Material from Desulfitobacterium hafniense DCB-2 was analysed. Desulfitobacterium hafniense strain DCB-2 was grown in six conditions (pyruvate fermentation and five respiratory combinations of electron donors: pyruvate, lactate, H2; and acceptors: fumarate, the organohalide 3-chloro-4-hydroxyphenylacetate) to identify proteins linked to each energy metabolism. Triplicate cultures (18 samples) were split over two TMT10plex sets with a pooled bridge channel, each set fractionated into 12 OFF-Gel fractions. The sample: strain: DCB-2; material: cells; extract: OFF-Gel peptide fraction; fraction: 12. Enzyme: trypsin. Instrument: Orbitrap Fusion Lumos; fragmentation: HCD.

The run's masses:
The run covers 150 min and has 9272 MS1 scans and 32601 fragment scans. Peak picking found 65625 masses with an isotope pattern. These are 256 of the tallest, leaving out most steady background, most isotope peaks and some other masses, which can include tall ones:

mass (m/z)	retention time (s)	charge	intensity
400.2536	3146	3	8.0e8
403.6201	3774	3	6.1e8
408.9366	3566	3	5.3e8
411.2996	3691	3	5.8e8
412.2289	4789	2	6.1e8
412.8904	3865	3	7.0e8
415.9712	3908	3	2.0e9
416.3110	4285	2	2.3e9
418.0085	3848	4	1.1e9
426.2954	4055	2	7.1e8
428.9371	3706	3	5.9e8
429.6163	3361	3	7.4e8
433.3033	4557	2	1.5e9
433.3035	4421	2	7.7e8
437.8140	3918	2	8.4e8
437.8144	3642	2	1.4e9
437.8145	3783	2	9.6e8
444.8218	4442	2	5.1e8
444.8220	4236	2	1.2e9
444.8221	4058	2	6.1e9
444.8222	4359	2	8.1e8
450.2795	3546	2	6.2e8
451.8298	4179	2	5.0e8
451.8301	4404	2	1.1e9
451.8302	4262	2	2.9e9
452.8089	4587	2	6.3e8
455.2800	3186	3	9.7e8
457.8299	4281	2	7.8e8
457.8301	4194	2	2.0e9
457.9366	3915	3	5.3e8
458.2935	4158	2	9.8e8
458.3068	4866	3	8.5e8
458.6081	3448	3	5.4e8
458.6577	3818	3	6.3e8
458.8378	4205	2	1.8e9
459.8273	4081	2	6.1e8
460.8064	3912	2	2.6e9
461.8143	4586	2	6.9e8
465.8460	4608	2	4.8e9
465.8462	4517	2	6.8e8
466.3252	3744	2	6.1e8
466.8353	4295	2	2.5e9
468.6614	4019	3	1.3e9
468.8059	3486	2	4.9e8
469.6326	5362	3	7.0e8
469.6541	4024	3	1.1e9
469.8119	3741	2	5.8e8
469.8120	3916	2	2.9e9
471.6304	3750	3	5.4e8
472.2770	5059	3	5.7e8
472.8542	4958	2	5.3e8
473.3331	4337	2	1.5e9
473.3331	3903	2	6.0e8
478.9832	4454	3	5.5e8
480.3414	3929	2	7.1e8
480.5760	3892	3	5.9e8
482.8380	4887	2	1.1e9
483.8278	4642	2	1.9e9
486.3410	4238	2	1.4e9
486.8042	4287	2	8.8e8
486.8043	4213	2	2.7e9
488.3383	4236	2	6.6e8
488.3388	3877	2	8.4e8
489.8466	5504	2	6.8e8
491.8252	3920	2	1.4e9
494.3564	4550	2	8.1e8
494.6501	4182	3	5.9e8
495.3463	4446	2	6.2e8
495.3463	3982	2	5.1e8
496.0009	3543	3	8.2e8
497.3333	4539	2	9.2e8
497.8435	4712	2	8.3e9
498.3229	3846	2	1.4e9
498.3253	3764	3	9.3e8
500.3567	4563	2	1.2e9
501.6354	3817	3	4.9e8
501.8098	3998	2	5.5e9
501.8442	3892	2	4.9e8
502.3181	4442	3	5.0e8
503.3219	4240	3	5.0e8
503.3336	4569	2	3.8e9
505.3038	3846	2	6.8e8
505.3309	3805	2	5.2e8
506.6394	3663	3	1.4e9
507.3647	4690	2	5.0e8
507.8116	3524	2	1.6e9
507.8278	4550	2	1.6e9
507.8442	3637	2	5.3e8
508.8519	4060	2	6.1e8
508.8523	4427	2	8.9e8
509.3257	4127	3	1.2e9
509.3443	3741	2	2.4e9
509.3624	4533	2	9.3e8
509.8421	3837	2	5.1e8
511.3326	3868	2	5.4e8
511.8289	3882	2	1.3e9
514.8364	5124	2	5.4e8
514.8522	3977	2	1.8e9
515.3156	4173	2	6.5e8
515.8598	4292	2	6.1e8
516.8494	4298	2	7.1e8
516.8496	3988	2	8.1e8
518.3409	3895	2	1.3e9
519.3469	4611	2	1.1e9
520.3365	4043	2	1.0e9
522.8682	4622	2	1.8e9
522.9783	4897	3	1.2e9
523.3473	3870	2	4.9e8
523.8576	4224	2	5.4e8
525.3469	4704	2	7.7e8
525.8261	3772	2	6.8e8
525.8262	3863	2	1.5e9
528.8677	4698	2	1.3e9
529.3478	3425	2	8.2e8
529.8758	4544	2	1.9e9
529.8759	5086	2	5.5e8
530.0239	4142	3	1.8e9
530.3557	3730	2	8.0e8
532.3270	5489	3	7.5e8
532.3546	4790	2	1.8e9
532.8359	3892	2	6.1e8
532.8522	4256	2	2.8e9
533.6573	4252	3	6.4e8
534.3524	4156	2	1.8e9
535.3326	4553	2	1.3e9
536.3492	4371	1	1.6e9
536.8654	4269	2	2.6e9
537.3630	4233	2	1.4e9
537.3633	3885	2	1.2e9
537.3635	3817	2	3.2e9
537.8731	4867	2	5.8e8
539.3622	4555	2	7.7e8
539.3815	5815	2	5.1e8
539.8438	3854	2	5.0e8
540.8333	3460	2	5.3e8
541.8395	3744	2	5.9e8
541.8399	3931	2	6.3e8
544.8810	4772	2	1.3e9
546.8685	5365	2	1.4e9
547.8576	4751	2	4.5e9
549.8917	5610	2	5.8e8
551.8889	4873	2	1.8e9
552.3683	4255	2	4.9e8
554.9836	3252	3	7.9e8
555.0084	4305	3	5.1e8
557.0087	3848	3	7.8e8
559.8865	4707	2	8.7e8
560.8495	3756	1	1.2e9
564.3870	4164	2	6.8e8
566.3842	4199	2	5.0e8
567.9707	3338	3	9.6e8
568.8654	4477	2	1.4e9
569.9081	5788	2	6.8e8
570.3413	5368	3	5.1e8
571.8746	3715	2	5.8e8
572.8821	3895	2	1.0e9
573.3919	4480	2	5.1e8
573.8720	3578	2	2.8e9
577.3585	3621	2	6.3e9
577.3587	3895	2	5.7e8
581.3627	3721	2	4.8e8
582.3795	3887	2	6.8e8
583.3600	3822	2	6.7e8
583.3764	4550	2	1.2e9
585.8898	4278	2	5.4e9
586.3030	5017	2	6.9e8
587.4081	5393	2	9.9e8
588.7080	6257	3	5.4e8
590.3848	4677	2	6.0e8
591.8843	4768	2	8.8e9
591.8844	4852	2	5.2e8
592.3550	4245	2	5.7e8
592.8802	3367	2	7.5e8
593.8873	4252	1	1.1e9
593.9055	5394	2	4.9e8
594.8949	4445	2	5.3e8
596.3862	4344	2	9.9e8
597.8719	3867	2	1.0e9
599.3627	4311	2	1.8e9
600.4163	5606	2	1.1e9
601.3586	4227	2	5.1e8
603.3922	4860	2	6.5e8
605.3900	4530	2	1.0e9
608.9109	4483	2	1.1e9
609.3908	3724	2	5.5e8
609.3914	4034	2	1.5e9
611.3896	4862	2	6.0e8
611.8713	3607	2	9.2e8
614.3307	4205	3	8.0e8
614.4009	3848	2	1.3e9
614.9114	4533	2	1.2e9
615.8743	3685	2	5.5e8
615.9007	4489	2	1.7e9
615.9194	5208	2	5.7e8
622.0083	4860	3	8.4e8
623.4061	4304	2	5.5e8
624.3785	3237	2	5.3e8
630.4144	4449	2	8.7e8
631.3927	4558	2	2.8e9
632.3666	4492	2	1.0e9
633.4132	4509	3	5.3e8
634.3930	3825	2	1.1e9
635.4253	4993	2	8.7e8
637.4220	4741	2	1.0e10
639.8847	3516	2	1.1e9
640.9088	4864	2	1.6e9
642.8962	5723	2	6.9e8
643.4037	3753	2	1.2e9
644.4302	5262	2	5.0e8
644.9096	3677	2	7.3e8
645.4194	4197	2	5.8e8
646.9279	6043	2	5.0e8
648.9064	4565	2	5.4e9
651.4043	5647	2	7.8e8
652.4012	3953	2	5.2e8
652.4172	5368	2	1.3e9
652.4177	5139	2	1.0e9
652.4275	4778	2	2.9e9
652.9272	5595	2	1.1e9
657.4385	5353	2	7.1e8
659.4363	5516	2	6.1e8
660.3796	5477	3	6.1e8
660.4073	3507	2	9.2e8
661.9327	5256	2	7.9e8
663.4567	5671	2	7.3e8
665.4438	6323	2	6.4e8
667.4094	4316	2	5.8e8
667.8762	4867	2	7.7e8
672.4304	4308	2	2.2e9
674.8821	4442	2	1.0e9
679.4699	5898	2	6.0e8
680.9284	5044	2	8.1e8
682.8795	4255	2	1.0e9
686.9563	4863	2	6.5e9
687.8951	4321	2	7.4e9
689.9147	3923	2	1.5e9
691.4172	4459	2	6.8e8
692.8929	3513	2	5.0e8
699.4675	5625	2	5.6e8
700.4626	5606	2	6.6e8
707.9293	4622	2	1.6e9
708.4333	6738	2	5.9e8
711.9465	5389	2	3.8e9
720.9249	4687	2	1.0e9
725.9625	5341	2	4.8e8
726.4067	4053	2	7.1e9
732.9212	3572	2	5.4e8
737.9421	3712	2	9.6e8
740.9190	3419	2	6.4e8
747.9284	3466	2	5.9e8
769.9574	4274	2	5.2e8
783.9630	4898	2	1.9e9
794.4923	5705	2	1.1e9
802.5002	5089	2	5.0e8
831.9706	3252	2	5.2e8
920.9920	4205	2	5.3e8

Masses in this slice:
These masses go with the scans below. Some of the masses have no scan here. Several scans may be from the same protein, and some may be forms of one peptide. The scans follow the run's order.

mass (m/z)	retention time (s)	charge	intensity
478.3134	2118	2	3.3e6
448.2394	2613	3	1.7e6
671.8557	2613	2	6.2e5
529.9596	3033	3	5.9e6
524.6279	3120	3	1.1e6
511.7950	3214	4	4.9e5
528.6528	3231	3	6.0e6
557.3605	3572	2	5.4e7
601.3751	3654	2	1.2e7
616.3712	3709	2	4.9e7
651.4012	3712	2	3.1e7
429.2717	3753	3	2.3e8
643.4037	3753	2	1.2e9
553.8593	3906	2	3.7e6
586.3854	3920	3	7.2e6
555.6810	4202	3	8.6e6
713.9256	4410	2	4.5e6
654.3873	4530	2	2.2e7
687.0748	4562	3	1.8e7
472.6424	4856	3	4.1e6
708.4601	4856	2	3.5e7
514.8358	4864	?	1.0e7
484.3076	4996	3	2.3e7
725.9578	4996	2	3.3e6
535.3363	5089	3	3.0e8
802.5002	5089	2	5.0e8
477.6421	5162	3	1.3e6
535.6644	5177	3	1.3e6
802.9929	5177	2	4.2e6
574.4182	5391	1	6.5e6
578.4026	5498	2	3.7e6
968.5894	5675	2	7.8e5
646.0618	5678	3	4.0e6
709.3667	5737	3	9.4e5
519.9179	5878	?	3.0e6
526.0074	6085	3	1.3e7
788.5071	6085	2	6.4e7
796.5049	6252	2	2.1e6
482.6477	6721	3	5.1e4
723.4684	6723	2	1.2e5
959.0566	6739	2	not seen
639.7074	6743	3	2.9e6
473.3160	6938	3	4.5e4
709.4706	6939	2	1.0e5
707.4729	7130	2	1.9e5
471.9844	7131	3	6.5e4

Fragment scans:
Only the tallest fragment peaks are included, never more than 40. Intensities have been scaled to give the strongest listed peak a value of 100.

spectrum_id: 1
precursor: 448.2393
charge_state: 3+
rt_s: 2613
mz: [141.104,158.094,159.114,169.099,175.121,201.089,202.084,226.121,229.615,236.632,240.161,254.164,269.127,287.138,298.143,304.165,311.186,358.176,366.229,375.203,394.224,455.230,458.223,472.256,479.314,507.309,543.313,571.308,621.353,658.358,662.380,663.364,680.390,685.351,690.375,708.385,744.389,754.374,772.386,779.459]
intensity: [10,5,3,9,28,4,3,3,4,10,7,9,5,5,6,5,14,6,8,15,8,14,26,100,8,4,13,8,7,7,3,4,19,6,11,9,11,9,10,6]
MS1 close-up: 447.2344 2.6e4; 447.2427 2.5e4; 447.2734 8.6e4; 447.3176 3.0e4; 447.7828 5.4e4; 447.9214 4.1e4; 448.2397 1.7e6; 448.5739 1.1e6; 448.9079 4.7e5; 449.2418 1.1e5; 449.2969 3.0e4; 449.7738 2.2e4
Putative IDs: {"RPGM(ox)INSVPAER": "highly likely, 85%", "RP(ox)GMINSVPAER": "less likely, 15%"}
The fragments leave the site open.
Ions assigned, taking the likeliest candidate: 141.10 int PA-CO, 158.09 y1-NH3, 169.10 int PA, 175.12 y1, 201.09 int AE, 202.08 int NS, 229.62 b4++, 236.63 y4++, 254.16 b2, 287.14 y2-NH3, 298.14 int PAE, 304.17 y2, 311.19 b3, 358.18 y3-NH3, 375.20 y3, 394.22 b4-CH4SO, 455.23 y4-NH3, 458.22 b4, 472.26 y4, 507.31 b5-CH4SO, 543.31 a5, 571.31 b5, 621.35 b6-CH4SO, 658.36 y6, 685.35 b6, 708.39 b7-CH4SO, 744.39 a7, 754.37 b7-H2O, 772.39 b7

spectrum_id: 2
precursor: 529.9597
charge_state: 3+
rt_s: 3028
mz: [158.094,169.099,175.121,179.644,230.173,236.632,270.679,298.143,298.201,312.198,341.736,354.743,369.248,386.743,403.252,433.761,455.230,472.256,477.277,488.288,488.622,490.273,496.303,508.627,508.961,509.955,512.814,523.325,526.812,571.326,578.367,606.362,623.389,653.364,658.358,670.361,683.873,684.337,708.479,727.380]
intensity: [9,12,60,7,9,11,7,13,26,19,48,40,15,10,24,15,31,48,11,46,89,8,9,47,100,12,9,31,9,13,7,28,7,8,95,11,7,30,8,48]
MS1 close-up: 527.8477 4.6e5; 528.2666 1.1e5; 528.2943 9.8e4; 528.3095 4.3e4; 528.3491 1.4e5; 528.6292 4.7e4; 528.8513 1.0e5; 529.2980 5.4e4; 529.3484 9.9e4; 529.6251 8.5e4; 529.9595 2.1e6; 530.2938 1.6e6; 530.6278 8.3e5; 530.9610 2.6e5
Putative IDs: {"(tmt)-RPGM(diox)INSVPAER": "about even, 40%", "none of these": "about even, 60%"}
Ions assigned: 158.09 y1-NH3, 175.12 y1, 230.17 whole tag, 236.63 y4++, 270.68 b3++, 298.14 int PAE, 455.23 y4-NH3, 472.26 y4, 523.33 b3-NH3, 571.33 y5, 658.36 y6

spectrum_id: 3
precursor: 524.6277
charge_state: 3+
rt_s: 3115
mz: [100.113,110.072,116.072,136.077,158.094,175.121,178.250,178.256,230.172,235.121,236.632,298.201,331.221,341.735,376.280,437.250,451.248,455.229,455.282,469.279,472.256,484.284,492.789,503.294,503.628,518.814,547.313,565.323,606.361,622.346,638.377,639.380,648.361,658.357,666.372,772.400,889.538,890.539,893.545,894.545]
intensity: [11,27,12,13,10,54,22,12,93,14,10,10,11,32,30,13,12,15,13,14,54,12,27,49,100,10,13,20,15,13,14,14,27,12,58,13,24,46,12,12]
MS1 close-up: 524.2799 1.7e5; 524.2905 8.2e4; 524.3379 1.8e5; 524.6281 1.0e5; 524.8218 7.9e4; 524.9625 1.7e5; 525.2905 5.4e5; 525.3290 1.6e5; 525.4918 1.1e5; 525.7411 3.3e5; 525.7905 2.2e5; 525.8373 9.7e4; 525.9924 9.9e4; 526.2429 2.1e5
Relative to scan 1, the neutral mass is about 229.17 Da heavier. The peaks in common include scan 1's y1, y4, y4++ and y6.
Putative IDs: {"(tmt)-RPGM(ox)INSVPAER": "highly likely, 90%"}
Ions assigned: 158.09 y1-NH3, 175.12 y1, 230.17 whole tag, 236.63 y4++, 455.23 y4-NH3, 472.26 y4, 503.29 precursor-CH4SO+++, 658.36 y6, 772.40 y7

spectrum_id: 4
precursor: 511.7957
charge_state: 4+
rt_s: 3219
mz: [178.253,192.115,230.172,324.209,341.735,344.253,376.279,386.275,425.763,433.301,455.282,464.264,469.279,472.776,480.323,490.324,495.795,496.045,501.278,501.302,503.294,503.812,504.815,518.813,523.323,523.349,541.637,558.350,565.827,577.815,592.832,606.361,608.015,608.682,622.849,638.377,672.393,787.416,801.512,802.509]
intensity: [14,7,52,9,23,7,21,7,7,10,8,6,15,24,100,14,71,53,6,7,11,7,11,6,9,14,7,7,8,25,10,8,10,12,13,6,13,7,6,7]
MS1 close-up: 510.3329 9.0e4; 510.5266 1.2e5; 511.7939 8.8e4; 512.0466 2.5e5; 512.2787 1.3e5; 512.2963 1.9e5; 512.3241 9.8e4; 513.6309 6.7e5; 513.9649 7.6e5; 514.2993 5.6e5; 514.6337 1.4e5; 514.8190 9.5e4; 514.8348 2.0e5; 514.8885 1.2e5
Putative IDs: {"(tmt)-RPGM(ox)INSVPAERDK(tmt)": "almost certain, 99%"}
Ions assigned: 230.17 whole tag, 324.21 y3++, 376.28 y1, 386.28 b1, 464.26 y6-NH3++, 472.78 y6++, 495.80 precursor-CH4SO++++, 496.05 precursor-CH4SO++++ 13C, 501.28 b7++, 523.32 b3-NH3, 565.83 y8++, 622.85 y9++

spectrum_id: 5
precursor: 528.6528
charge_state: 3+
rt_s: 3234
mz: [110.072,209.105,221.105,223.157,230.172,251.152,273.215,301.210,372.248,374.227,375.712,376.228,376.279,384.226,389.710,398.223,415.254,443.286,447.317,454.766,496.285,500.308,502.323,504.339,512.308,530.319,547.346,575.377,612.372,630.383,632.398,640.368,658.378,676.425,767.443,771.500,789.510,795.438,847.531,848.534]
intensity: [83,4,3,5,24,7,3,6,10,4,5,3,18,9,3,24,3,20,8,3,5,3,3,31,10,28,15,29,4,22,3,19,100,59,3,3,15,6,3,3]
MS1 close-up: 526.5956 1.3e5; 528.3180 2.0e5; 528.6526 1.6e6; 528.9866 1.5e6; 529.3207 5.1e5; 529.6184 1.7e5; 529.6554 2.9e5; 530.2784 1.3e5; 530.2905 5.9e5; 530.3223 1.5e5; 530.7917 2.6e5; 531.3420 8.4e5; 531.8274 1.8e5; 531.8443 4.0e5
Putative IDs: {"(tmt)-AAASQHLTAGAK(tmt)": "almost certain, 99%"}
Ions assigned: 110.07 imm. H, 223.16 int HL-CO, 230.17 whole tag, 251.15 int HL, 273.22 a1, 301.21 b1, 372.25 b2, 376.28 y1, 389.71 b6-NH3++, 398.22 b6++, 443.29 b3, 447.32 y2, 454.77 b7++, 496.29 b8-H2O++, 502.32 a4, 504.34 y3, 512.31 b4-H2O, 530.32 b4, 575.38 y4, 630.38 a5, 640.37 b5-H2O, 658.38 b5, 676.43 y5, 767.44 a6, 771.50 y6-H2O, 789.51 y6, 795.44 b6

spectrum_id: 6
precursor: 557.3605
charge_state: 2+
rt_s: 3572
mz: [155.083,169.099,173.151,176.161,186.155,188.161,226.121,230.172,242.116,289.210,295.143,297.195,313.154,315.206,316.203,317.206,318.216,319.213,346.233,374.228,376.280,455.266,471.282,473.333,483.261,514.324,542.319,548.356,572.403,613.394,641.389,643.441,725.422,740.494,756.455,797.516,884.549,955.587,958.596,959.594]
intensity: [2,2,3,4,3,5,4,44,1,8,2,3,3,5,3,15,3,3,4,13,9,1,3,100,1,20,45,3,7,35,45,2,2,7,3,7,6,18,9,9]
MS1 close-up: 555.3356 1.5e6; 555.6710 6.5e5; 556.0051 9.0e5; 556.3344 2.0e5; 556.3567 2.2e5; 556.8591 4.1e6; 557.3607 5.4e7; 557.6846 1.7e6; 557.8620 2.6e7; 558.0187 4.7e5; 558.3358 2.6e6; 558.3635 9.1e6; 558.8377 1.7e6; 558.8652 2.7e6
Putative IDs: {"(tmt)-SGPAVPK(tmt)": "almost certain, 99%"}
Ions assigned: 155.08 int GP, 169.10 int PA, 226.12 int GPA, 230.17 whole tag, 289.21 a1, 317.21 b1, 346.23 a2, 374.23 b2, 376.28 y1, 471.28 b3, 473.33 y2, 514.32 a4, 542.32 b4, 548.36 precursor-H2O++, 572.40 y3, 613.39 a5, 641.39 b5, 643.44 y4, 740.49 y5, 797.52 y6

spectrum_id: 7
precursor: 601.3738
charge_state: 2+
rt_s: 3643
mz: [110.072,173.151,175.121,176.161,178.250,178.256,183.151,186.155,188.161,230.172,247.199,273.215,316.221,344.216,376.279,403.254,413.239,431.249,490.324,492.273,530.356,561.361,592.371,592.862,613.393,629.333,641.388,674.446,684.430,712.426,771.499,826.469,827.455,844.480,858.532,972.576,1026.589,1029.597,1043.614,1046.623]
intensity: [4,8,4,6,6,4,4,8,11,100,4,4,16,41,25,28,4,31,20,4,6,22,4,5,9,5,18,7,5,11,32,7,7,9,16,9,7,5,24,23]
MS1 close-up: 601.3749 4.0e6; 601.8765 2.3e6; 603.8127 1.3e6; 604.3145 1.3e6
Putative IDs: {"(tmt)-NSPLANK(tmt)": "almost certain, 99%"}
Ions assigned: 230.17 whole tag, 316.22 a1, 344.22 b1, 376.28 y1, 403.25 a2, 413.24 b2-H2O, 431.25 b2, 490.32 y2, 561.36 y3, 592.37 precursor-H2O++, 592.86 precursor-NH3++, 613.39 a4, 641.39 b4, 674.45 y4, 684.43 a5, 712.43 b5, 771.50 y5, 826.47 b6, 858.53 y6

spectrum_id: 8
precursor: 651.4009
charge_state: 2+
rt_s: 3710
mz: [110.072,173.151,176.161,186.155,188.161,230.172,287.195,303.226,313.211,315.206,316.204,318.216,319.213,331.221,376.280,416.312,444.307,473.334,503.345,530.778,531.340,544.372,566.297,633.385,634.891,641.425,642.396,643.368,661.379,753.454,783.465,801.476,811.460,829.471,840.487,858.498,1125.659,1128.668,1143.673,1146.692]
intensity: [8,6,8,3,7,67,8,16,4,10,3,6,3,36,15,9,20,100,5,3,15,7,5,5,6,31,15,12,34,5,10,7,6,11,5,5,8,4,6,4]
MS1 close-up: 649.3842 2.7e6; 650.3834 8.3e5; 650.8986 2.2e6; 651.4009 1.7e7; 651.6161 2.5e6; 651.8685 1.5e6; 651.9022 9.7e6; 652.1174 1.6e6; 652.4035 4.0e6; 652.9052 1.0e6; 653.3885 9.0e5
Putative IDs: no peptide assigned

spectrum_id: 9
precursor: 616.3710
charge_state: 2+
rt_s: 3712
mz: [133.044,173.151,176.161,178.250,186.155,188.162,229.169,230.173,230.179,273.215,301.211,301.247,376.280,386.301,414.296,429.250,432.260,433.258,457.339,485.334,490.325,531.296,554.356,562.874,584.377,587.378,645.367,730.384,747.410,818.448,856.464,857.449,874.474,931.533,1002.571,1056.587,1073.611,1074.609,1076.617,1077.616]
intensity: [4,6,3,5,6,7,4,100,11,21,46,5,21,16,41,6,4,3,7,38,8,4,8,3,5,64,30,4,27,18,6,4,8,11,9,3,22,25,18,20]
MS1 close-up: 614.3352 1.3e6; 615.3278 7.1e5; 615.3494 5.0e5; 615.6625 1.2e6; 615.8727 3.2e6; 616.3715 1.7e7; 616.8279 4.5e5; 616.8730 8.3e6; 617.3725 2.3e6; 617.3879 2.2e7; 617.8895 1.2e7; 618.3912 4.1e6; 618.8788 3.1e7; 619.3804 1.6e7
Putative IDs: {"(tmt)-ALAC(cam)PNK(tmt)": "almost certain, 99%"}
Ions assigned: 133.04 imm. C(cam), 230.17 whole tag, 273.22 a1, 301.21 b1, 376.28 y1, 386.30 a2, 414.30 b2, 457.34 a3, 485.33 b3, 490.33 y2, 587.38 y3, 645.37 b4, 730.38 y4-NH3, 747.41 y4, 818.45 y5, 856.46 b6, 931.53 y6

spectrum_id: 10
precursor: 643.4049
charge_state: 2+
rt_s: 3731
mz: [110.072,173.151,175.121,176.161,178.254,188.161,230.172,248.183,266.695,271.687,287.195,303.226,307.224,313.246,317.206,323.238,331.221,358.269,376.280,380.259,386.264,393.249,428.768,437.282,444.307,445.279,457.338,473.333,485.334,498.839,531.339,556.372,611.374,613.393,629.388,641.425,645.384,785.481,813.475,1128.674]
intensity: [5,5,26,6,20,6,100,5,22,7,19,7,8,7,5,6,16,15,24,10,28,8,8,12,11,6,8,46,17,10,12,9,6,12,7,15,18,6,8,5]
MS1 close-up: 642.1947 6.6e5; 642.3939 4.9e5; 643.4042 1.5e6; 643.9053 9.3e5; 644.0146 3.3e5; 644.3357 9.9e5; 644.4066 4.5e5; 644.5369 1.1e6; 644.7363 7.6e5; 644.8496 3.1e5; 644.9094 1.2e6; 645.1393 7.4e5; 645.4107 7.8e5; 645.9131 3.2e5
Putative IDs: {"(tmt)-TLSNPAPK(tmt)": "almost certain, 99%"}
Ions assigned: 230.17 whole tag, 303.23 a1, 331.22 b1, 358.27 y1-H2O, 376.28 y1, 444.31 b2, 473.33 y2, 531.34 b3, 641.43 y4, 645.38 b4, 785.48 a6, 813.48 b6

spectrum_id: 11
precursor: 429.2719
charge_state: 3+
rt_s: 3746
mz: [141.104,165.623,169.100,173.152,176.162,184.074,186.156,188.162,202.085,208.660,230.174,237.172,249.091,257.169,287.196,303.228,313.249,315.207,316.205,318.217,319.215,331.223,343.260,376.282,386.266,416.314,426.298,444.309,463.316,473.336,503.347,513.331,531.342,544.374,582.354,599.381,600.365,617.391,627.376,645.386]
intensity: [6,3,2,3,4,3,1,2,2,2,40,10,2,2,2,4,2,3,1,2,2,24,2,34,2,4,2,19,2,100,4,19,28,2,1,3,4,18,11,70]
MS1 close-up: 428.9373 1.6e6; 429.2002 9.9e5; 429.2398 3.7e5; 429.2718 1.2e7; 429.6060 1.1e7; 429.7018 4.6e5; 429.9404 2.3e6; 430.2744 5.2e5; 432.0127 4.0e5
The same neutral mass as scan 10, in a different charge state and at about the same time. Shared peaks include that scan's b1, b2, b3, b4, y1 and y2.
Putative IDs: {"(tmt)-TLSNPAPK(tmt)": "almost certain, 99%"}
Ions assigned: 141.10 int PA-CO, 169.10 int PA, 184.07 int SN-H2O, 202.09 int SN, 230.17 whole tag, 237.17 y2++, 303.23 a1, 331.22 b1, 376.28 y1, 416.31 a2, 426.30 b2-H2O, 444.31 b2, 473.34 y2, 503.35 a3, 513.33 b3-H2O, 531.34 b3, 544.37 y3, 617.39 a4, 627.38 b4-H2O, 645.39 b4

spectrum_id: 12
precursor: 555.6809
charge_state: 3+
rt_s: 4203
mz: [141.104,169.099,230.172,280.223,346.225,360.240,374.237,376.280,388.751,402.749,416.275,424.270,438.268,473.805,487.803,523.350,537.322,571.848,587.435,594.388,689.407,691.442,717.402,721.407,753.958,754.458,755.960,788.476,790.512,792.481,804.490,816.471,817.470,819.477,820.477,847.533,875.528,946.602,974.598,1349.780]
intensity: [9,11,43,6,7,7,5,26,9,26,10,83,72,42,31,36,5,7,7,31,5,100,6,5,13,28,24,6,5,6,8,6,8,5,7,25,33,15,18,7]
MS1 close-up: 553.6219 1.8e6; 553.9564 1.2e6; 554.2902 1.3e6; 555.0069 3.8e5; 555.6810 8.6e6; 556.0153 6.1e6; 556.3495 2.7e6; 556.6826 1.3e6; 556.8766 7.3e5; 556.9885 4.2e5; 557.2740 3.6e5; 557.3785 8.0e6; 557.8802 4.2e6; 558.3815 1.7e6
Putative IDs: {"(tmt)-K(tmt)C(cam)GAVPAFK(tmt)": "almost certain, 99%"}
Ions assigned: 141.10 int PA-CO, 169.10 int PA, 230.17 whole tag, 346.23 y4++, 374.24 b2++, 376.28 y1, 402.75 b3++, 438.27 b4++, 487.80 b5++, 523.35 y2, 571.85 b7++, 587.44 b1, 594.39 y3, 691.44 y4, 790.51 y5, 804.49 b3, 847.53 a4, 875.53 b4, 946.60 a5, 974.60 b5

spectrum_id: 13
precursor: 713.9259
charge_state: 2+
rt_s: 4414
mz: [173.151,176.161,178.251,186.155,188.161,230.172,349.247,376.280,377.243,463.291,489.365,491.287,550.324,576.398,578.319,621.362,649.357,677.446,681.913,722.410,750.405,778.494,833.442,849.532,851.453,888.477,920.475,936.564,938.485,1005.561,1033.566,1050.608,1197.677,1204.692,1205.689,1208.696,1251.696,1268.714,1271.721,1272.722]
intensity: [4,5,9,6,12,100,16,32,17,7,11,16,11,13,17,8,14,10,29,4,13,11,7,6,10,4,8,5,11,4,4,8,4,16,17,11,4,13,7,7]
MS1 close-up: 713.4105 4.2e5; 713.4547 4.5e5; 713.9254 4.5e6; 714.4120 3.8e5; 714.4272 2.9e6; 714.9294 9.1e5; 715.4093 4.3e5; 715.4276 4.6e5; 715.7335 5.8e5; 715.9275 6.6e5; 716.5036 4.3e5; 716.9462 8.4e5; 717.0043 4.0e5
Putative IDs: {"(tmt)-FNSATTSIK(tmt)": "almost certain, 99%"}
Ions assigned: 230.17 whole tag, 349.25 a1, 376.28 y1, 377.24 b1, 463.29 a2, 489.37 y2, 491.29 b2, 550.32 a3, 576.40 y3, 578.32 b3, 621.36 a4, 649.36 b4, 677.45 y4, 722.41 a5, 750.41 b5, 778.49 y5, 833.44 b6-H2O, 849.53 y6, 851.45 b6, 920.48 b7-H2O, 936.56 y7, 938.49 b7, 1033.57 b8-H2O, 1050.61 y8

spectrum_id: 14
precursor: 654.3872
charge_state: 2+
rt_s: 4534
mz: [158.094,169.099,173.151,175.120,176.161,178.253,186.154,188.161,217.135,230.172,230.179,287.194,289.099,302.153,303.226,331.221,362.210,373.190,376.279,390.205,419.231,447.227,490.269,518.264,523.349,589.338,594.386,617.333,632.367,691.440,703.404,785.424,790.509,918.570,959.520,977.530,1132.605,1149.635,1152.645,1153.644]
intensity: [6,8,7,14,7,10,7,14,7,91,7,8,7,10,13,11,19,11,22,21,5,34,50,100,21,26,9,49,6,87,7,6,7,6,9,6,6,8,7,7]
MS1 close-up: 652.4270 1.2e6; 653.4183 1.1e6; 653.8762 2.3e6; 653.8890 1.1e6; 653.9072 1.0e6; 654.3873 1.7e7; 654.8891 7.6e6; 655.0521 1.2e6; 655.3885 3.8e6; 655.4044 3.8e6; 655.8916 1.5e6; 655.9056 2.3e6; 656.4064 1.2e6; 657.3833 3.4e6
Against scan 12, this peptide measures about 357.26 Da lighter. Recurring here: that scan's y1, y2, y3, y4 and y5. Shifted by that mass: scan 12's b3 to 447.23 (b2 here), b4 to 518.26 (b3 here), b5 to 617.33 (b4 here).
Putative IDs: {"(tmt)-C(cam)GAVPAFK(tmt)": "almost certain, 99%"}
Ions assigned: 169.10 int PA, 230.17 whole tag, 362.21 a1, 376.28 y1, 390.21 b1, 419.23 a2, 447.23 b2, 490.27 a3, 518.26 b3, 523.35 y2, 589.34 a4, 594.39 y3, 617.33 b4, 691.44 y4, 785.42 b6, 790.51 y5, 918.57 y7

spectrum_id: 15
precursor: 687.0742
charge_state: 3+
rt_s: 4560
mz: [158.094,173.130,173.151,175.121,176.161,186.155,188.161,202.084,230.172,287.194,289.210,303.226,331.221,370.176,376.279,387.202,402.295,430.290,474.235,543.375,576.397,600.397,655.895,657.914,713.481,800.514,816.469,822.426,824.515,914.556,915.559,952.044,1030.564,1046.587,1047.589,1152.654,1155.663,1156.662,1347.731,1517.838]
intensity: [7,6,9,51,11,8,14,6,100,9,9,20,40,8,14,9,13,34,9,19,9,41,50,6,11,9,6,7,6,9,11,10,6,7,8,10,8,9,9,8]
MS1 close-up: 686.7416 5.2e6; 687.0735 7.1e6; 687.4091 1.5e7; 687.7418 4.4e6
Putative IDs: {"(tmt)-TVLGLSNVSQK(tmt)SPDR": "almost certain, 99%"}
Ions assigned: 158.09 y1-NH3, 175.12 y1, 202.08 int SN, 230.17 whole tag, 303.23 a1, 331.22 b1, 370.18 y3-NH3, 387.20 y3, 402.30 a2, 430.29 b2, 474.24 y4, 543.38 b3, 600.40 b4, 713.48 b5, 800.51 b6, 914.56 b7, 1046.59 y7, 1047.59 y7 13C

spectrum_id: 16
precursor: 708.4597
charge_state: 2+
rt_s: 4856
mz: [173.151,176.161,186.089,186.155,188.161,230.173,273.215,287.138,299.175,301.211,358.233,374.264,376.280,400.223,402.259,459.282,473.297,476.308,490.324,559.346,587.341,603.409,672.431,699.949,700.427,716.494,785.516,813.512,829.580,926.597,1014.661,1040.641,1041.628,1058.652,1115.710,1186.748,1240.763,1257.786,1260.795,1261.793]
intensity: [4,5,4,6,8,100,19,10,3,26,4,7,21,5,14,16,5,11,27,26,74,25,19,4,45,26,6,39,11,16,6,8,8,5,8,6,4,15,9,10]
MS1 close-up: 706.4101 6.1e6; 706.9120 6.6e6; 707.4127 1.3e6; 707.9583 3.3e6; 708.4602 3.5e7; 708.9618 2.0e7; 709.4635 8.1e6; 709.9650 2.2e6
Putative IDs: {"(tmt)-ATGQILLNK(tmt)": "almost certain, 99%"}
Ions assigned: 186.09 int GQ, 230.17 whole tag, 273.22 a1, 287.14 int TGQ, 299.18 int GQI, 301.21 b1, 374.26 a2, 376.28 y1, 400.22 int TGQI, 402.26 b2, 459.28 b3, 473.30 y2-NH3, 490.32 y2, 559.35 a4, 587.34 b4, 603.41 y3, 672.43 a5, 699.95 precursor-NH3++, 700.43 b5, 716.49 y4, 785.52 a6, 813.51 b6, 829.58 y5, 926.60 b7, 1014.66 y7, 1040.64 b8, 1115.71 y8

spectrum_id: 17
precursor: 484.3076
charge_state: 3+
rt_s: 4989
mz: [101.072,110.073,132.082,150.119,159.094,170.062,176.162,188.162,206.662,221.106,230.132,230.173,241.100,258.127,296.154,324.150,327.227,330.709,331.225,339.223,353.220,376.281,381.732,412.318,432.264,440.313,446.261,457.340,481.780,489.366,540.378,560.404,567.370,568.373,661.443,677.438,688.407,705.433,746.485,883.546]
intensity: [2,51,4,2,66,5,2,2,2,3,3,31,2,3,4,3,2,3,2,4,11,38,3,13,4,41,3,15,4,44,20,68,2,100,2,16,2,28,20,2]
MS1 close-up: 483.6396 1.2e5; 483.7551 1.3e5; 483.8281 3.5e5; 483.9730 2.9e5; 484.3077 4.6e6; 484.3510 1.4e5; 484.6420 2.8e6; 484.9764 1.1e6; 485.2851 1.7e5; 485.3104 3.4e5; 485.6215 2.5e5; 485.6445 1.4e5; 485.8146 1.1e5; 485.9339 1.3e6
Putative IDs: {"(tmt)-PLQHWALK(tmt)": "almost certain, 99%"}
Ions assigned: 101.07 imm. Q, 110.07 imm. H, 159.09 imm. W, 230.13 int WA-CO, 230.17 whole tag, 258.13 int WA, 296.15 int HW-CO, 324.15 int HW, 327.23 b1, 353.22 b4++, 376.28 y1, 412.32 a2, 440.31 b2, 446.26 b5++, 481.78 b6++, 489.37 y2, 540.38 a3, 560.40 y3, 568.37 b3, 677.44 a4, 688.41 b4-NH3, 705.43 b4, 746.49 y4, 883.55 y5

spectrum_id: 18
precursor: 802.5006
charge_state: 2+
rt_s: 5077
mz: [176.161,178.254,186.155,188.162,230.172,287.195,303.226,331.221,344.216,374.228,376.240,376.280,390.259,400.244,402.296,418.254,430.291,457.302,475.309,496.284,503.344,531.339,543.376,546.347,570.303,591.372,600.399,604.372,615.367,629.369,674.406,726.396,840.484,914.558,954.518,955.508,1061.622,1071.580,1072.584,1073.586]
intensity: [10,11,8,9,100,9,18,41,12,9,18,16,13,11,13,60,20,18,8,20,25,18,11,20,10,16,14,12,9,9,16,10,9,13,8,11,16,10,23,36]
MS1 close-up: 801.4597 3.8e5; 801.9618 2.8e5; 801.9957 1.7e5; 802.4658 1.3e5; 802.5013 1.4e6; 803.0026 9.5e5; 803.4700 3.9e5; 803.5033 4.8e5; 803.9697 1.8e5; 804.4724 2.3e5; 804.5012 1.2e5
Relative to scan 15, the neutral mass is about 455.21 Da lighter. Recurring here: that scan's b1, b2, b3, b4 and b7. Shifted by that mass: scan 15's y7 to 591.37 (y3 here).
Putative IDs: {"(tmt)-TVLGLSNVSQK(tmt)": "almost certain, 99%"}
Ions assigned: 230.17 whole tag, 303.23 a1, 331.22 b1, 376.28 y1, 402.30 a2, 430.29 b2, 543.38 b3, 591.37 y3, 600.40 b4, 914.56 b7, 1061.62 y8

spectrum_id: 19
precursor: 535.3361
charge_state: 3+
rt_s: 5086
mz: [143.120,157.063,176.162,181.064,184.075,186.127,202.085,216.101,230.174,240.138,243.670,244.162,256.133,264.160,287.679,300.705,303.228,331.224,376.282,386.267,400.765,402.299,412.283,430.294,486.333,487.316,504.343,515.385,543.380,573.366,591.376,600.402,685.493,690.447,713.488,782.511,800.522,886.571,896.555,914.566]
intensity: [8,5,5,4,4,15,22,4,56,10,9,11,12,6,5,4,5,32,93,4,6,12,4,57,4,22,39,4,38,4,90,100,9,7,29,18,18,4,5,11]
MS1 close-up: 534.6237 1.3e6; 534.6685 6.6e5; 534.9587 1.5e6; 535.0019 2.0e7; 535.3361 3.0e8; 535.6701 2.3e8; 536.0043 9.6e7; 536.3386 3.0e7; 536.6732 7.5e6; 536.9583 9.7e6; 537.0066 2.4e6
Same neutral mass as scan 18, in a different charge state and at about the same time. Recurring here: that scan's b1, b2, b3, b4, b7, y1 and y3.
Putative IDs: {"(tmt)-TVLGLSNVSQK(tmt)": "almost certain, 99%"}
Ions assigned: 184.08 int SN-H2O, 202.09 int SN, 216.10 int SQ, 230.17 whole tag, 244.16 y2-NH3++, 287.68 y3-NH3++, 303.23 a1, 331.22 b1, 376.28 y1, 402.30 a2, 412.28 b2-H2O, 430.29 b2, 486.33 y2-H2O, 487.32 y2-NH3, 504.34 y2, 515.39 a3, 543.38 b3, 573.37 y3-H2O, 591.38 y3, 600.40 b4, 685.49 a5, 690.45 y4, 713.49 b5, 782.51 b6-H2O, 800.52 b6, 886.57 a7, 896.56 b7-H2O, 914.57 b7

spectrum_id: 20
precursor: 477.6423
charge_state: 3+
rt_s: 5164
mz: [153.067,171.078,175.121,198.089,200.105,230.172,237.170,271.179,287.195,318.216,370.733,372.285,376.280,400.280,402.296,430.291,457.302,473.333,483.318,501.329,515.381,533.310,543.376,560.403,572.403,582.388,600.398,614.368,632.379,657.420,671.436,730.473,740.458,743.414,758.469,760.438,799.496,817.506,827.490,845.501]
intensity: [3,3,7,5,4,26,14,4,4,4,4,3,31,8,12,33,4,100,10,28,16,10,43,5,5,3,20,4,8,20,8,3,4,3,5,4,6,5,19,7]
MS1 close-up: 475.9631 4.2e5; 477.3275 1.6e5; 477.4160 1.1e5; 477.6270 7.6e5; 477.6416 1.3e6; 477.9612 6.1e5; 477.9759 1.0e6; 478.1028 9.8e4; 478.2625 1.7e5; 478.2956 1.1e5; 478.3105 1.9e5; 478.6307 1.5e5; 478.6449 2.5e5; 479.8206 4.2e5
Putative IDs: not identified

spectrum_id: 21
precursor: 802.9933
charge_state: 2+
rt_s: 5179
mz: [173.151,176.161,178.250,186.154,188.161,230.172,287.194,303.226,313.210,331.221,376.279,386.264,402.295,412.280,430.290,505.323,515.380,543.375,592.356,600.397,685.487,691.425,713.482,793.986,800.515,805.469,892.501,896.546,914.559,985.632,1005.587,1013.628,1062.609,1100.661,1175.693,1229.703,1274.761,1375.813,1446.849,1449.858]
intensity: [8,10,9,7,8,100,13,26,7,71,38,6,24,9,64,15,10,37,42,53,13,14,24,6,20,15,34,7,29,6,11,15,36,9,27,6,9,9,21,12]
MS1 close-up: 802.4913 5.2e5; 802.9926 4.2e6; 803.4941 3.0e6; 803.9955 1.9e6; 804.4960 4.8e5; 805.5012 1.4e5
Against scan 18, the neutral mass is about 0.99 Da heavier. The peaks in common include that scan's b1, b2, b3, b4, b7 and y1. Moved by the same mass: scan 18's y3 to 592.36, y8 to 1062.61.
Putative IDs: {"(tmt)-TVLGLSNVSQ(deam)K(tmt)": "almost certain, 99%"}
Ions assigned: 230.17 whole tag, 303.23 a1, 331.22 b1, 376.28 y1, 402.30 a2, 412.28 b2-H2O, 430.29 b2, 505.32 y2, 515.38 a3, 543.38 b3, 592.36 y3, 600.40 b4, 685.49 a5, 691.43 y4, 713.48 b5, 793.99 precursor-H2O++, 800.52 b6, 805.47 y5, 892.50 y6, 896.55 b7-H2O, 914.56 b7, 985.63 a8, 1005.59 y7, 1013.63 b8, 1062.61 y8, 1100.66 b9, 1175.69 y9, 1229.70 b10, 1274.76 y10

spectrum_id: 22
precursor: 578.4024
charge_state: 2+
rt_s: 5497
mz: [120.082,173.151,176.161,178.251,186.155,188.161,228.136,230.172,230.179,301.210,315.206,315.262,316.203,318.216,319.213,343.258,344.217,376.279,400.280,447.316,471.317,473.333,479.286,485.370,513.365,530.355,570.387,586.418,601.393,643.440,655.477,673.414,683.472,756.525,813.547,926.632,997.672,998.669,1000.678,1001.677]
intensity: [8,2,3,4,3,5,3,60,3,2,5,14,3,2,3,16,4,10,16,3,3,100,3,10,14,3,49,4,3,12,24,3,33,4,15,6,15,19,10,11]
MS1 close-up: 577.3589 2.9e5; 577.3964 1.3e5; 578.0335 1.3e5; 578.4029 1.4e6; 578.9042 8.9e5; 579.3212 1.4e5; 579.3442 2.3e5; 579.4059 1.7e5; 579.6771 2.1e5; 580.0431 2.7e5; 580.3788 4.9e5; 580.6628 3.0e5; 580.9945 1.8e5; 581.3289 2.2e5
Putative IDs: {"(tmt)-LGLGIPK(tmt)": "almost certain, 99%"}
Ions assigned: 228.14 int GLG, 230.17 whole tag, 315.26 a1, 343.26 b1, 376.28 y1, 400.28 b2, 473.33 y2, 485.37 a3, 513.37 b3, 570.39 b4, 586.42 y3, 643.44 y4, 655.48 a5, 683.47 b5, 756.53 y5, 813.55 y6

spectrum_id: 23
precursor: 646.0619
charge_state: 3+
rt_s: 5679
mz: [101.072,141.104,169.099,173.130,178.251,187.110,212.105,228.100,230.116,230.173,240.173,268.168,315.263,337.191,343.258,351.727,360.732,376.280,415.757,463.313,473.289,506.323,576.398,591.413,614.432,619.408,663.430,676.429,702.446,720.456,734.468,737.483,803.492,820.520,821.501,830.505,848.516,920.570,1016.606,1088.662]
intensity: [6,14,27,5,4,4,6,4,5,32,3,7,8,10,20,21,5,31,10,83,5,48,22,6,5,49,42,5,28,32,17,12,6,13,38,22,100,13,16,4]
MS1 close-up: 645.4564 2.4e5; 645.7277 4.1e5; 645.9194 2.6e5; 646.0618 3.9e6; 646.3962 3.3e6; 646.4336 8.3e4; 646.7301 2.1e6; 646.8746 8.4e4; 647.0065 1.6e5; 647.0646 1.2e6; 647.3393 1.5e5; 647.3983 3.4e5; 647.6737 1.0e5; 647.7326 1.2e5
Putative IDs: {"(tmt)-IYITQPAVSASISK(tmt)": "almost certain, 99%"}
Ions assigned: 101.07 imm. Q, 141.10 int PA-CO, 169.10 int PA, 187.11 int VS, 212.11 int TQ-H2O, 230.12 int TQ, 230.17 whole tag, 268.17 int PAV, 315.26 a1, 343.26 b1, 376.28 y1, 463.31 y2, 506.32 b2, 576.40 y3, 591.41 a3, 619.41 b3, 663.43 y4, 702.45 b4-H2O, 720.46 b4, 734.47 y5, 803.49 y6-H2O, 820.52 a5, 821.50 y6, 830.51 b5-H2O, 848.52 b5, 920.57 y7, 1016.61 b7, 1088.66 y9

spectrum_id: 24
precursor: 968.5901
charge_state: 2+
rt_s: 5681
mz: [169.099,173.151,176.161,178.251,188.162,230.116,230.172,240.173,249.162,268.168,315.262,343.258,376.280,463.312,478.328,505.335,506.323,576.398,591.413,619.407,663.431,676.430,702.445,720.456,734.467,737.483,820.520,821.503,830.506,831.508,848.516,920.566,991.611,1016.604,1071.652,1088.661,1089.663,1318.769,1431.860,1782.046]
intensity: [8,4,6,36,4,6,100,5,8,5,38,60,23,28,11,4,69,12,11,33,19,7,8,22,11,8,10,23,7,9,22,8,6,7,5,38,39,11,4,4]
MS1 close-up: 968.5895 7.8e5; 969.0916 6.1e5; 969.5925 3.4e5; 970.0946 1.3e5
Same neutral mass as scan 23, in a different charge state and at about the same time. Shared peaks include scan 23's y1, y2, y3, y4, y5, y6, y7 and y9.
Putative IDs: {"(tmt)-IYITQPAVSASISK(tmt)": "almost certain, 99%"}
Ions assigned: 169.10 int PA, 230.12 int TQ, 230.17 whole tag, 268.17 int PAV, 315.26 a1, 343.26 b1, 376.28 y1, 463.31 y2, 478.33 a2, 506.32 b2, 576.40 y3, 591.41 a3, 619.41 b3, 663.43 y4, 702.45 b4-H2O, 720.46 b4, 734.47 y5, 820.52 a5, 821.50 y6, 830.51 b5-H2O, 848.52 b5, 920.57 y7, 991.61 y8, 1016.60 b7, 1088.66 y9, 1089.66 y9 13C

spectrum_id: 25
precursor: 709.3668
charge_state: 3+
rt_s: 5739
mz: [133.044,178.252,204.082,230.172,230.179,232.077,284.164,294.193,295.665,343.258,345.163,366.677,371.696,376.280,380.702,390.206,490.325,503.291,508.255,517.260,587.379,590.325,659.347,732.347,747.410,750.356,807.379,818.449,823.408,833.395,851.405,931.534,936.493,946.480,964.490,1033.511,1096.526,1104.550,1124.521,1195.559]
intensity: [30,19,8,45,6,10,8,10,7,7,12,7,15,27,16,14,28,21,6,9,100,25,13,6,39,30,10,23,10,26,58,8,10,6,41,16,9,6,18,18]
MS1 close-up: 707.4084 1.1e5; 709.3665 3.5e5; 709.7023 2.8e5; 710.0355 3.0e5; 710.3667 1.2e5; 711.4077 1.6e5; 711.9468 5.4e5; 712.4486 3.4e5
Against scan 9, this peptide measures about 894.35 Da heavier. The peaks in common include scan 9's y1, y2, y3, y4, y5 and y6. Moved by the same mass: scan 9's b1 to 1195.56 (b8 here).
Putative IDs: {"(tmt)-C(cam)ISC(cam)TLC(cam)ALAC(cam)PNK(tmt)": "almost certain, 99%"}
Ions assigned: 133.04 imm. C(cam), 204.08 int C(cam)A-CO, 230.17 whole tag, 232.08 int C(cam)A, 294.19 y3++, 345.16 int LC(cam)A, 376.28 y1, 390.21 b1, 490.33 y2, 503.29 b2, 587.38 y3, 590.33 b3, 732.35 b4-H2O, 747.41 y4, 750.36 b4, 818.45 y5, 823.41 a5, 833.40 b5-H2O, 851.41 b5, 931.53 y6, 936.49 a6, 946.48 b6-H2O, 964.49 b6, 1096.53 a7, 1124.52 b7, 1195.56 b8

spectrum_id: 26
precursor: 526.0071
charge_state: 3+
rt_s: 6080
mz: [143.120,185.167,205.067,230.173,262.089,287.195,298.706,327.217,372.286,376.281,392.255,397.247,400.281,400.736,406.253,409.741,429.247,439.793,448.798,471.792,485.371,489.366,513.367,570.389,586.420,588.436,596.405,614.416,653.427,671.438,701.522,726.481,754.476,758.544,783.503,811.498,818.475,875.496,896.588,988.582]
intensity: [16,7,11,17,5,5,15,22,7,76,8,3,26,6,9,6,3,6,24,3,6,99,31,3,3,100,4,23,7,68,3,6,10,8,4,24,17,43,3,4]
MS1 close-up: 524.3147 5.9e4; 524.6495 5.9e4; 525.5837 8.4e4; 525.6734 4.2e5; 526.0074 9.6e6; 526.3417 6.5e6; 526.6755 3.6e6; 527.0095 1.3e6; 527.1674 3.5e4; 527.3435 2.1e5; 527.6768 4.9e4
Putative IDs: {"(tmt)-GLLTGM(ox)GIVLK(tmt)": "almost certain, 99%"}
Ions assigned: 205.07 int GM(ox), 230.17 whole tag, 262.09 int GM(ox)G, 287.20 b1, 372.29 a2, 376.28 y1, 400.28 b2, 485.37 a3, 489.37 y2, 513.37 b3, 586.42 a4, 588.44 y3, 596.41 b4-H2O, 614.42 b4, 653.43 b5-H2O, 671.44 b5, 701.52 y4, 754.48 b6-CH4SO, 758.54 y5, 811.50 b7-CH4SO, 818.48 b6, 875.50 b7, 988.58 b8

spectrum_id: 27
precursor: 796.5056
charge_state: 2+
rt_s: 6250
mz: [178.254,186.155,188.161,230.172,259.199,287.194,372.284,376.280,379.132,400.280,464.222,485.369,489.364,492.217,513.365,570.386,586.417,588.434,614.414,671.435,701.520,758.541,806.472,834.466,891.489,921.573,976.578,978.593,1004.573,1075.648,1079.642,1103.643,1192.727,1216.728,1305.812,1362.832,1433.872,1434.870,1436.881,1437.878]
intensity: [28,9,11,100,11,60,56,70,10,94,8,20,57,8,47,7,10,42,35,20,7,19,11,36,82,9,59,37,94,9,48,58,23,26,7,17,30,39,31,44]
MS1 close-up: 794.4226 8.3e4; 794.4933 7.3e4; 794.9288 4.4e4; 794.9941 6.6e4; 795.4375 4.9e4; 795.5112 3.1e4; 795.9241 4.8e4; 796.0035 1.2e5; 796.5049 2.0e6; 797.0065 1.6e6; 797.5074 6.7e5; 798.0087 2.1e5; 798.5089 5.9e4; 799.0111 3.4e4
Compared with scan 26, the neutral mass is about 16.00 Da heavier. Shared peaks include that scan's b3, b4, b5, y1, y2, y3, y4 and y5. Moved by the same mass: scan 26's b6 to 834.47, b7 to 891.49, b8 to 1004.57.
Putative IDs: {"(tmt)-GLLTGM(diox)GIVLK(tmt)": "highly likely, 90%"}
Ions assigned: 230.17 whole tag, 259.20 a1, 287.19 b1, 372.28 a2, 376.28 y1, 379.13 int TGM(diox)G, 400.28 b2, 485.37 a3, 489.36 y2, 513.37 b3, 586.42 a4, 588.43 y3, 614.41 b4, 671.44 b5, 701.52 y4, 758.54 y5, 806.47 a6, 834.47 b6, 891.49 b7, 921.57 y6, 976.58 a8, 978.59 y7, 1004.57 b8, 1075.65 a9, 1079.64 y8, 1103.64 b9, 1192.73 y9, 1216.73 b10, 1305.81 y10

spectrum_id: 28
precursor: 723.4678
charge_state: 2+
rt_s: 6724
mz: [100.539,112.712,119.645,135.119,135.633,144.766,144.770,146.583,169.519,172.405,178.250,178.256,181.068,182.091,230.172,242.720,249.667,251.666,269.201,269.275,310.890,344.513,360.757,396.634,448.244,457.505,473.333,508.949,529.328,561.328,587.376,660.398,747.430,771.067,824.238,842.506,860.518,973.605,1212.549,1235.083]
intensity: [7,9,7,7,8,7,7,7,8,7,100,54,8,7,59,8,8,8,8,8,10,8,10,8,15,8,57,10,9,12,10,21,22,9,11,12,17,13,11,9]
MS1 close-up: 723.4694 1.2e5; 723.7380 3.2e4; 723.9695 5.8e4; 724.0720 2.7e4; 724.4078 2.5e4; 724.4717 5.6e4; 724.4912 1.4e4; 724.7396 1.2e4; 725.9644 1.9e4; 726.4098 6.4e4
Putative IDs: {"(tmt)-W(diox)LVSILPK(tmt)": "highly likely, 90%"}
Ions assigned: 230.17 whole tag, 448.24 b1, 473.33 y2, 561.33 b2, 660.40 b3, 747.43 b4, 842.51 b5-H2O, 860.52 b5, 973.61 b6

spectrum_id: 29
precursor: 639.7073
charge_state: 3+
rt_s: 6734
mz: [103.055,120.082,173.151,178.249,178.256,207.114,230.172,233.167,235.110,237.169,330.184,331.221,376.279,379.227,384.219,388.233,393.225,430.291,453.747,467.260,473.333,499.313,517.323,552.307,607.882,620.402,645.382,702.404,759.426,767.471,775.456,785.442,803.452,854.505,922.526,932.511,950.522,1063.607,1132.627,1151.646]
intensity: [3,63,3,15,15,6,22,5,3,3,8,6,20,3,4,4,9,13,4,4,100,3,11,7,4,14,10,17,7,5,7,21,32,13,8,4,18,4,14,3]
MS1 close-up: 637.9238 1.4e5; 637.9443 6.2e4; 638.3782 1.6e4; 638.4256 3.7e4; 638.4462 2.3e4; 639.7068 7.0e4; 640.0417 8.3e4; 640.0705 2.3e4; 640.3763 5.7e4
Putative IDs: {"(tmt)-TVSQGTFISFFPK(tmt)": "almost certain, 99%"}
Ions assigned: 120.08 imm. F, 207.11 int SF-CO, 230.17 whole tag, 235.11 int SF, 237.17 y2++, 331.22 b1, 376.28 y1, 430.29 b2, 473.33 y2, 499.31 b3-H2O, 517.32 b3, 620.40 y3, 645.38 b4, 702.40 b5, 767.47 y4, 775.46 a6, 785.44 b6-H2O, 803.45 b6, 854.51 y5, 922.53 a7, 932.51 b7-H2O, 950.52 b7, 1063.61 b8, 1132.63 b9-H2O

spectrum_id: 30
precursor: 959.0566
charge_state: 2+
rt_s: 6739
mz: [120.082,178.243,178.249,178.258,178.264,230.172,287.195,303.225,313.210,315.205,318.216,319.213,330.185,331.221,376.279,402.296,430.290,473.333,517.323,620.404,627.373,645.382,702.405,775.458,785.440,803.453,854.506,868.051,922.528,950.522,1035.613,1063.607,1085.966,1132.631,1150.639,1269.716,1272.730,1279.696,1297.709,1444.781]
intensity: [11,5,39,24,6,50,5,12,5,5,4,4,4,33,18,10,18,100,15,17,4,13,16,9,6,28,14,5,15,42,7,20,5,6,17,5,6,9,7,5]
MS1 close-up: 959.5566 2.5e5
Same neutral mass as scan 29, in a different charge state and at about the same time. The peaks in common include scan 29's b5, b6, b7, b8, y1, y2, y3 and y5.
Putative IDs: {"(tmt)-TVSQGTFISFFPK(tmt)": "almost certain, 99%"}
Ions assigned: 120.08 imm. F, 230.17 whole tag, 303.23 a1, 331.22 b1, 376.28 y1, 402.30 a2, 430.29 b2, 473.33 y2, 517.32 b3, 620.40 y3, 627.37 b4-H2O, 645.38 b4, 702.41 b5, 775.46 a6, 785.44 b6-H2O, 803.45 b6, 854.51 y5, 922.53 a7, 950.52 b7, 1035.61 a8, 1063.61 b8, 1132.63 b9-H2O, 1150.64 b9, 1269.72 a10, 1272.73 y9, 1279.70 b10-H2O, 1297.71 b10, 1444.78 b11

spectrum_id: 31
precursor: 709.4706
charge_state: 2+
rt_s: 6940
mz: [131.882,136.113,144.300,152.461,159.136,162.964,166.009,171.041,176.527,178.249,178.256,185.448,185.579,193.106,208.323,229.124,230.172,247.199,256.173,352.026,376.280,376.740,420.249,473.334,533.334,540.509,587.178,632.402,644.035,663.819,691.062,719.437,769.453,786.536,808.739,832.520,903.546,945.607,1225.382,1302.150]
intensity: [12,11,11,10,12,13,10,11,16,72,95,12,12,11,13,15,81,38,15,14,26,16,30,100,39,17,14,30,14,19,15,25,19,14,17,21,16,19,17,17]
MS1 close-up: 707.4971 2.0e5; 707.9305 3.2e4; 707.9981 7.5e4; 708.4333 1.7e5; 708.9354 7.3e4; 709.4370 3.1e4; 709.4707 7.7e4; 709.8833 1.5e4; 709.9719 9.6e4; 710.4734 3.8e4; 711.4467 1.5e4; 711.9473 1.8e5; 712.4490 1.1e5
Against scan 28, the neutral mass is about 27.99 Da lighter. Recurring here: that scan's y2. Moved by the same mass: that scan's b1 to 420.25, b2 to 533.33, b3 to 632.40, b4 to 719.44, b5 to 832.52.
Putative IDs: {"(tmt)-W(kyn)LVSILPK(tmt)": "highly likely, 90%"}
Ions assigned: 230.17 whole tag, 376.28 y1, 420.25 b1, 473.33 y2, 533.33 b2, 632.40 b3, 719.44 b4, 786.54 y5, 832.52 b5, 945.61 b6

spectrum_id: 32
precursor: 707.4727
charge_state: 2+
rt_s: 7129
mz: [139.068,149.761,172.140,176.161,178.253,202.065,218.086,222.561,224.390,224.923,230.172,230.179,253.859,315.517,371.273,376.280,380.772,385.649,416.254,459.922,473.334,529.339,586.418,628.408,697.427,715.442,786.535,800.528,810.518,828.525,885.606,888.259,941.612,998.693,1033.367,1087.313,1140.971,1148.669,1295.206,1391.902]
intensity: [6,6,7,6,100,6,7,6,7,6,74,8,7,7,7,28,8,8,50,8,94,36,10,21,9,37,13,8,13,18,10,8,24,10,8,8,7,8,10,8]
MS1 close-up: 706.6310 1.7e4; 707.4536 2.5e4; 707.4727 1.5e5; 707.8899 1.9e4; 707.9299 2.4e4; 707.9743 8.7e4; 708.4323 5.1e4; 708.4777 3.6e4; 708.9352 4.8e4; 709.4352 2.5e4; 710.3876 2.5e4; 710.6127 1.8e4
Relative to scan 31, the neutral mass is about 4.00 Da lighter. Recurring here: that scan's y1, y2 and y5. Moved by the same mass: that scan's b1 to 416.25, b2 to 529.34, b3 to 628.41, b4 to 715.44, b5 to 828.53.
Putative IDs: {"(tmt)-WLVSILPK(tmt)": "almost certain, 99%"}
Ions assigned: 230.17 whole tag, 376.28 y1, 416.25 b1, 473.33 y2, 529.34 b2, 586.42 y3, 628.41 b3, 697.43 b4-H2O, 715.44 b4, 786.54 y5, 800.53 a5, 810.52 b5-H2O, 828.53 b5, 885.61 y6, 941.61 b6, 998.69 y7

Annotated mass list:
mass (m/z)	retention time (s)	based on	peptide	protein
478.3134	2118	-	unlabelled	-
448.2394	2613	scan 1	RPGM(ox)INSVPAER (site uncertain)	Dihydropteroate synthase DHPS (B8FX97)
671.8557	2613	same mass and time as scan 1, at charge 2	RPGM(ox)INSVPAER (site uncertain)	Dihydropteroate synthase DHPS (B8FX97)
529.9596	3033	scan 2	(tmt)-RPGM(diox)INSVPAER (only a guess)	Dihydropteroate synthase DHPS (B8FX97), if the peptide is right
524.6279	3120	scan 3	(tmt)-RPGM(ox)INSVPAER	Dihydropteroate synthase DHPS (B8FX97)
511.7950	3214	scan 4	(tmt)-RPGM(ox)INSVPAERDK(tmt)	Dihydropteroate synthase DHPS (B8FX97)
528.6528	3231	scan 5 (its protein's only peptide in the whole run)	(tmt)-AAASQHLTAGAK(tmt)	Glyceraldehyde-3-phosphate dehydrogenase (B8FW51) (rests on one peptide)
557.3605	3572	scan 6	(tmt)-SGPAVPK(tmt)	Dihydropteroate synthase DHPS (B8FX97)
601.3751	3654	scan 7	(tmt)-NSPLANK(tmt)	Transcriptional regulator, LysR family (B8G0C5)
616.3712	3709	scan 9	(tmt)-ALAC(cam)PNK(tmt)	4Fe-4S ferredoxin iron-sulfur binding domain protein (B8FRK2)
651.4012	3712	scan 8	unlabelled	-
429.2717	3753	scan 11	(tmt)-TLSNPAPK(tmt)	Dihydropteroate synthase DHPS (B8FX97)
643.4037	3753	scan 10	(tmt)-TLSNPAPK(tmt)	Dihydropteroate synthase DHPS (B8FX97)
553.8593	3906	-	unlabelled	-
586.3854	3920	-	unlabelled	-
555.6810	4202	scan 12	(tmt)-K(tmt)C(cam)GAVPAFK(tmt)	map
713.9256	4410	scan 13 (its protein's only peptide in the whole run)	(tmt)-FNSATTSIK(tmt)	Prokaryotic membrane lipoprotein lipid attachment site profile (B8FYC5) (rests on one peptide)
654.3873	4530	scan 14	(tmt)-C(cam)GAVPAFK(tmt)	map
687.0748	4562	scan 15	(tmt)-TVLGLSNVSQK(tmt)SPDR	Dihydropteroate synthase DHPS (B8FX97)
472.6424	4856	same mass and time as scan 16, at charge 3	(tmt)-ATGQILLNK(tmt)	Dihydropteroate synthase DHPS (B8FX97)
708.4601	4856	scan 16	(tmt)-ATGQILLNK(tmt)	Dihydropteroate synthase DHPS (B8FX97)
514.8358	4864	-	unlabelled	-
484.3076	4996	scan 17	(tmt)-PLQHWALK(tmt)	Dihydropteroate synthase DHPS (B8FX97)
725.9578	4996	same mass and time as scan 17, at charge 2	(tmt)-PLQHWALK(tmt)	Dihydropteroate synthase DHPS (B8FX97)
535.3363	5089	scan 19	(tmt)-TVLGLSNVSQK(tmt)	Dihydropteroate synthase DHPS (B8FX97)
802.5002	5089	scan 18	(tmt)-TVLGLSNVSQK(tmt)	Dihydropteroate synthase DHPS (B8FX97)
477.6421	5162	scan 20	unlabelled	-
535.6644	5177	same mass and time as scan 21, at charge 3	(tmt)-TVLGLSNVSQ(deam)K(tmt)	Dihydropteroate synthase DHPS (B8FX97)
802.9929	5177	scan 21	(tmt)-TVLGLSNVSQ(deam)K(tmt)	Dihydropteroate synthase DHPS (B8FX97)
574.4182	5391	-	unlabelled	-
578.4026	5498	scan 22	(tmt)-LGLGIPK(tmt)	FAD dependent oxidoreductase (B8FUH4)
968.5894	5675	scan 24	(tmt)-IYITQPAVSASISK(tmt)	Transcriptional regulator, LysR family (B8G0C5)
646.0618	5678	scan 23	(tmt)-IYITQPAVSASISK(tmt)	Transcriptional regulator, LysR family (B8G0C5)
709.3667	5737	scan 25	(tmt)-C(cam)ISC(cam)TLC(cam)ALAC(cam)PNK(tmt)	4Fe-4S ferredoxin iron-sulfur binding domain protein (B8FRK2)
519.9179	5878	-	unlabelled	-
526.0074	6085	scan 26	(tmt)-GLLTGM(ox)GIVLK(tmt)	4Fe-4S ferredoxin iron-sulfur binding domain protein (B8FRK2)
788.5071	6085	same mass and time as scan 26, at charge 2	(tmt)-GLLTGM(ox)GIVLK(tmt)	4Fe-4S ferredoxin iron-sulfur binding domain protein (B8FRK2)
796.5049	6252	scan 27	(tmt)-GLLTGM(diox)GIVLK(tmt)	4Fe-4S ferredoxin iron-sulfur binding domain protein (B8FRK2)
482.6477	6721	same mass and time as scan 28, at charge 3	(tmt)-W(diox)LVSILPK(tmt)	FAD dependent oxidoreductase (B8FUH4)
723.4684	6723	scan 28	(tmt)-W(diox)LVSILPK(tmt)	FAD dependent oxidoreductase (B8FUH4)
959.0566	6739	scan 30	(tmt)-TVSQGTFISFFPK(tmt)	Transcriptional regulator, LysR family (B8G0C5)
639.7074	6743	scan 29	(tmt)-TVSQGTFISFFPK(tmt)	Transcriptional regulator, LysR family (B8G0C5)
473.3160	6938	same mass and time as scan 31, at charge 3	(tmt)-W(kyn)LVSILPK(tmt)	FAD dependent oxidoreductase (B8FUH4)
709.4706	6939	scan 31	(tmt)-W(kyn)LVSILPK(tmt)	FAD dependent oxidoreductase (B8FUH4)
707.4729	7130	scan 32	(tmt)-WLVSILPK(tmt)	FAD dependent oxidoreductase (B8FUH4)
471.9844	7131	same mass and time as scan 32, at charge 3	(tmt)-WLVSILPK(tmt)	FAD dependent oxidoreductase (B8FUH4)

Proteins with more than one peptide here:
- Scans 1, 3, 4, 6, 10, 11, 15, 16, 17, 18, 19 and 21: 8 peptides of Dihydropteroate synthase DHPS (Dhaf_2792, B8FX97). These scans cover residues 26-33, 46-52, 93-106, 187-209 and 242-250 of its 264 residues. Scan 2 may belong here too.
- Scans 7, 23, 24, 29 and 30: 3 peptides of Transcriptional regulator, LysR family (Dhaf_4866, B8G0C5). These scans cover residues 25-38, 172-178 and 230-242 of its 304 residues.
- Scans 9, 25, 26 and 27: 3 peptides of 4Fe-4S ferredoxin iron-sulfur binding domain protein (Dhaf_3746, B8FRK2). These scans cover residues 5-15 and 48-61 of its 135 residues.
- Scans 12 and 14: 2 peptides of Methionine aminopeptidase (map, B8G1Y8). These scans cover residues 50-58 of its 248 residues.
- Scans 22, 28, 31 and 32: 2 peptides of FAD dependent oxidoreductase (Dhaf_4237, B8FUH4). These scans cover residues 62-68 and 107-114 of its 356 residues.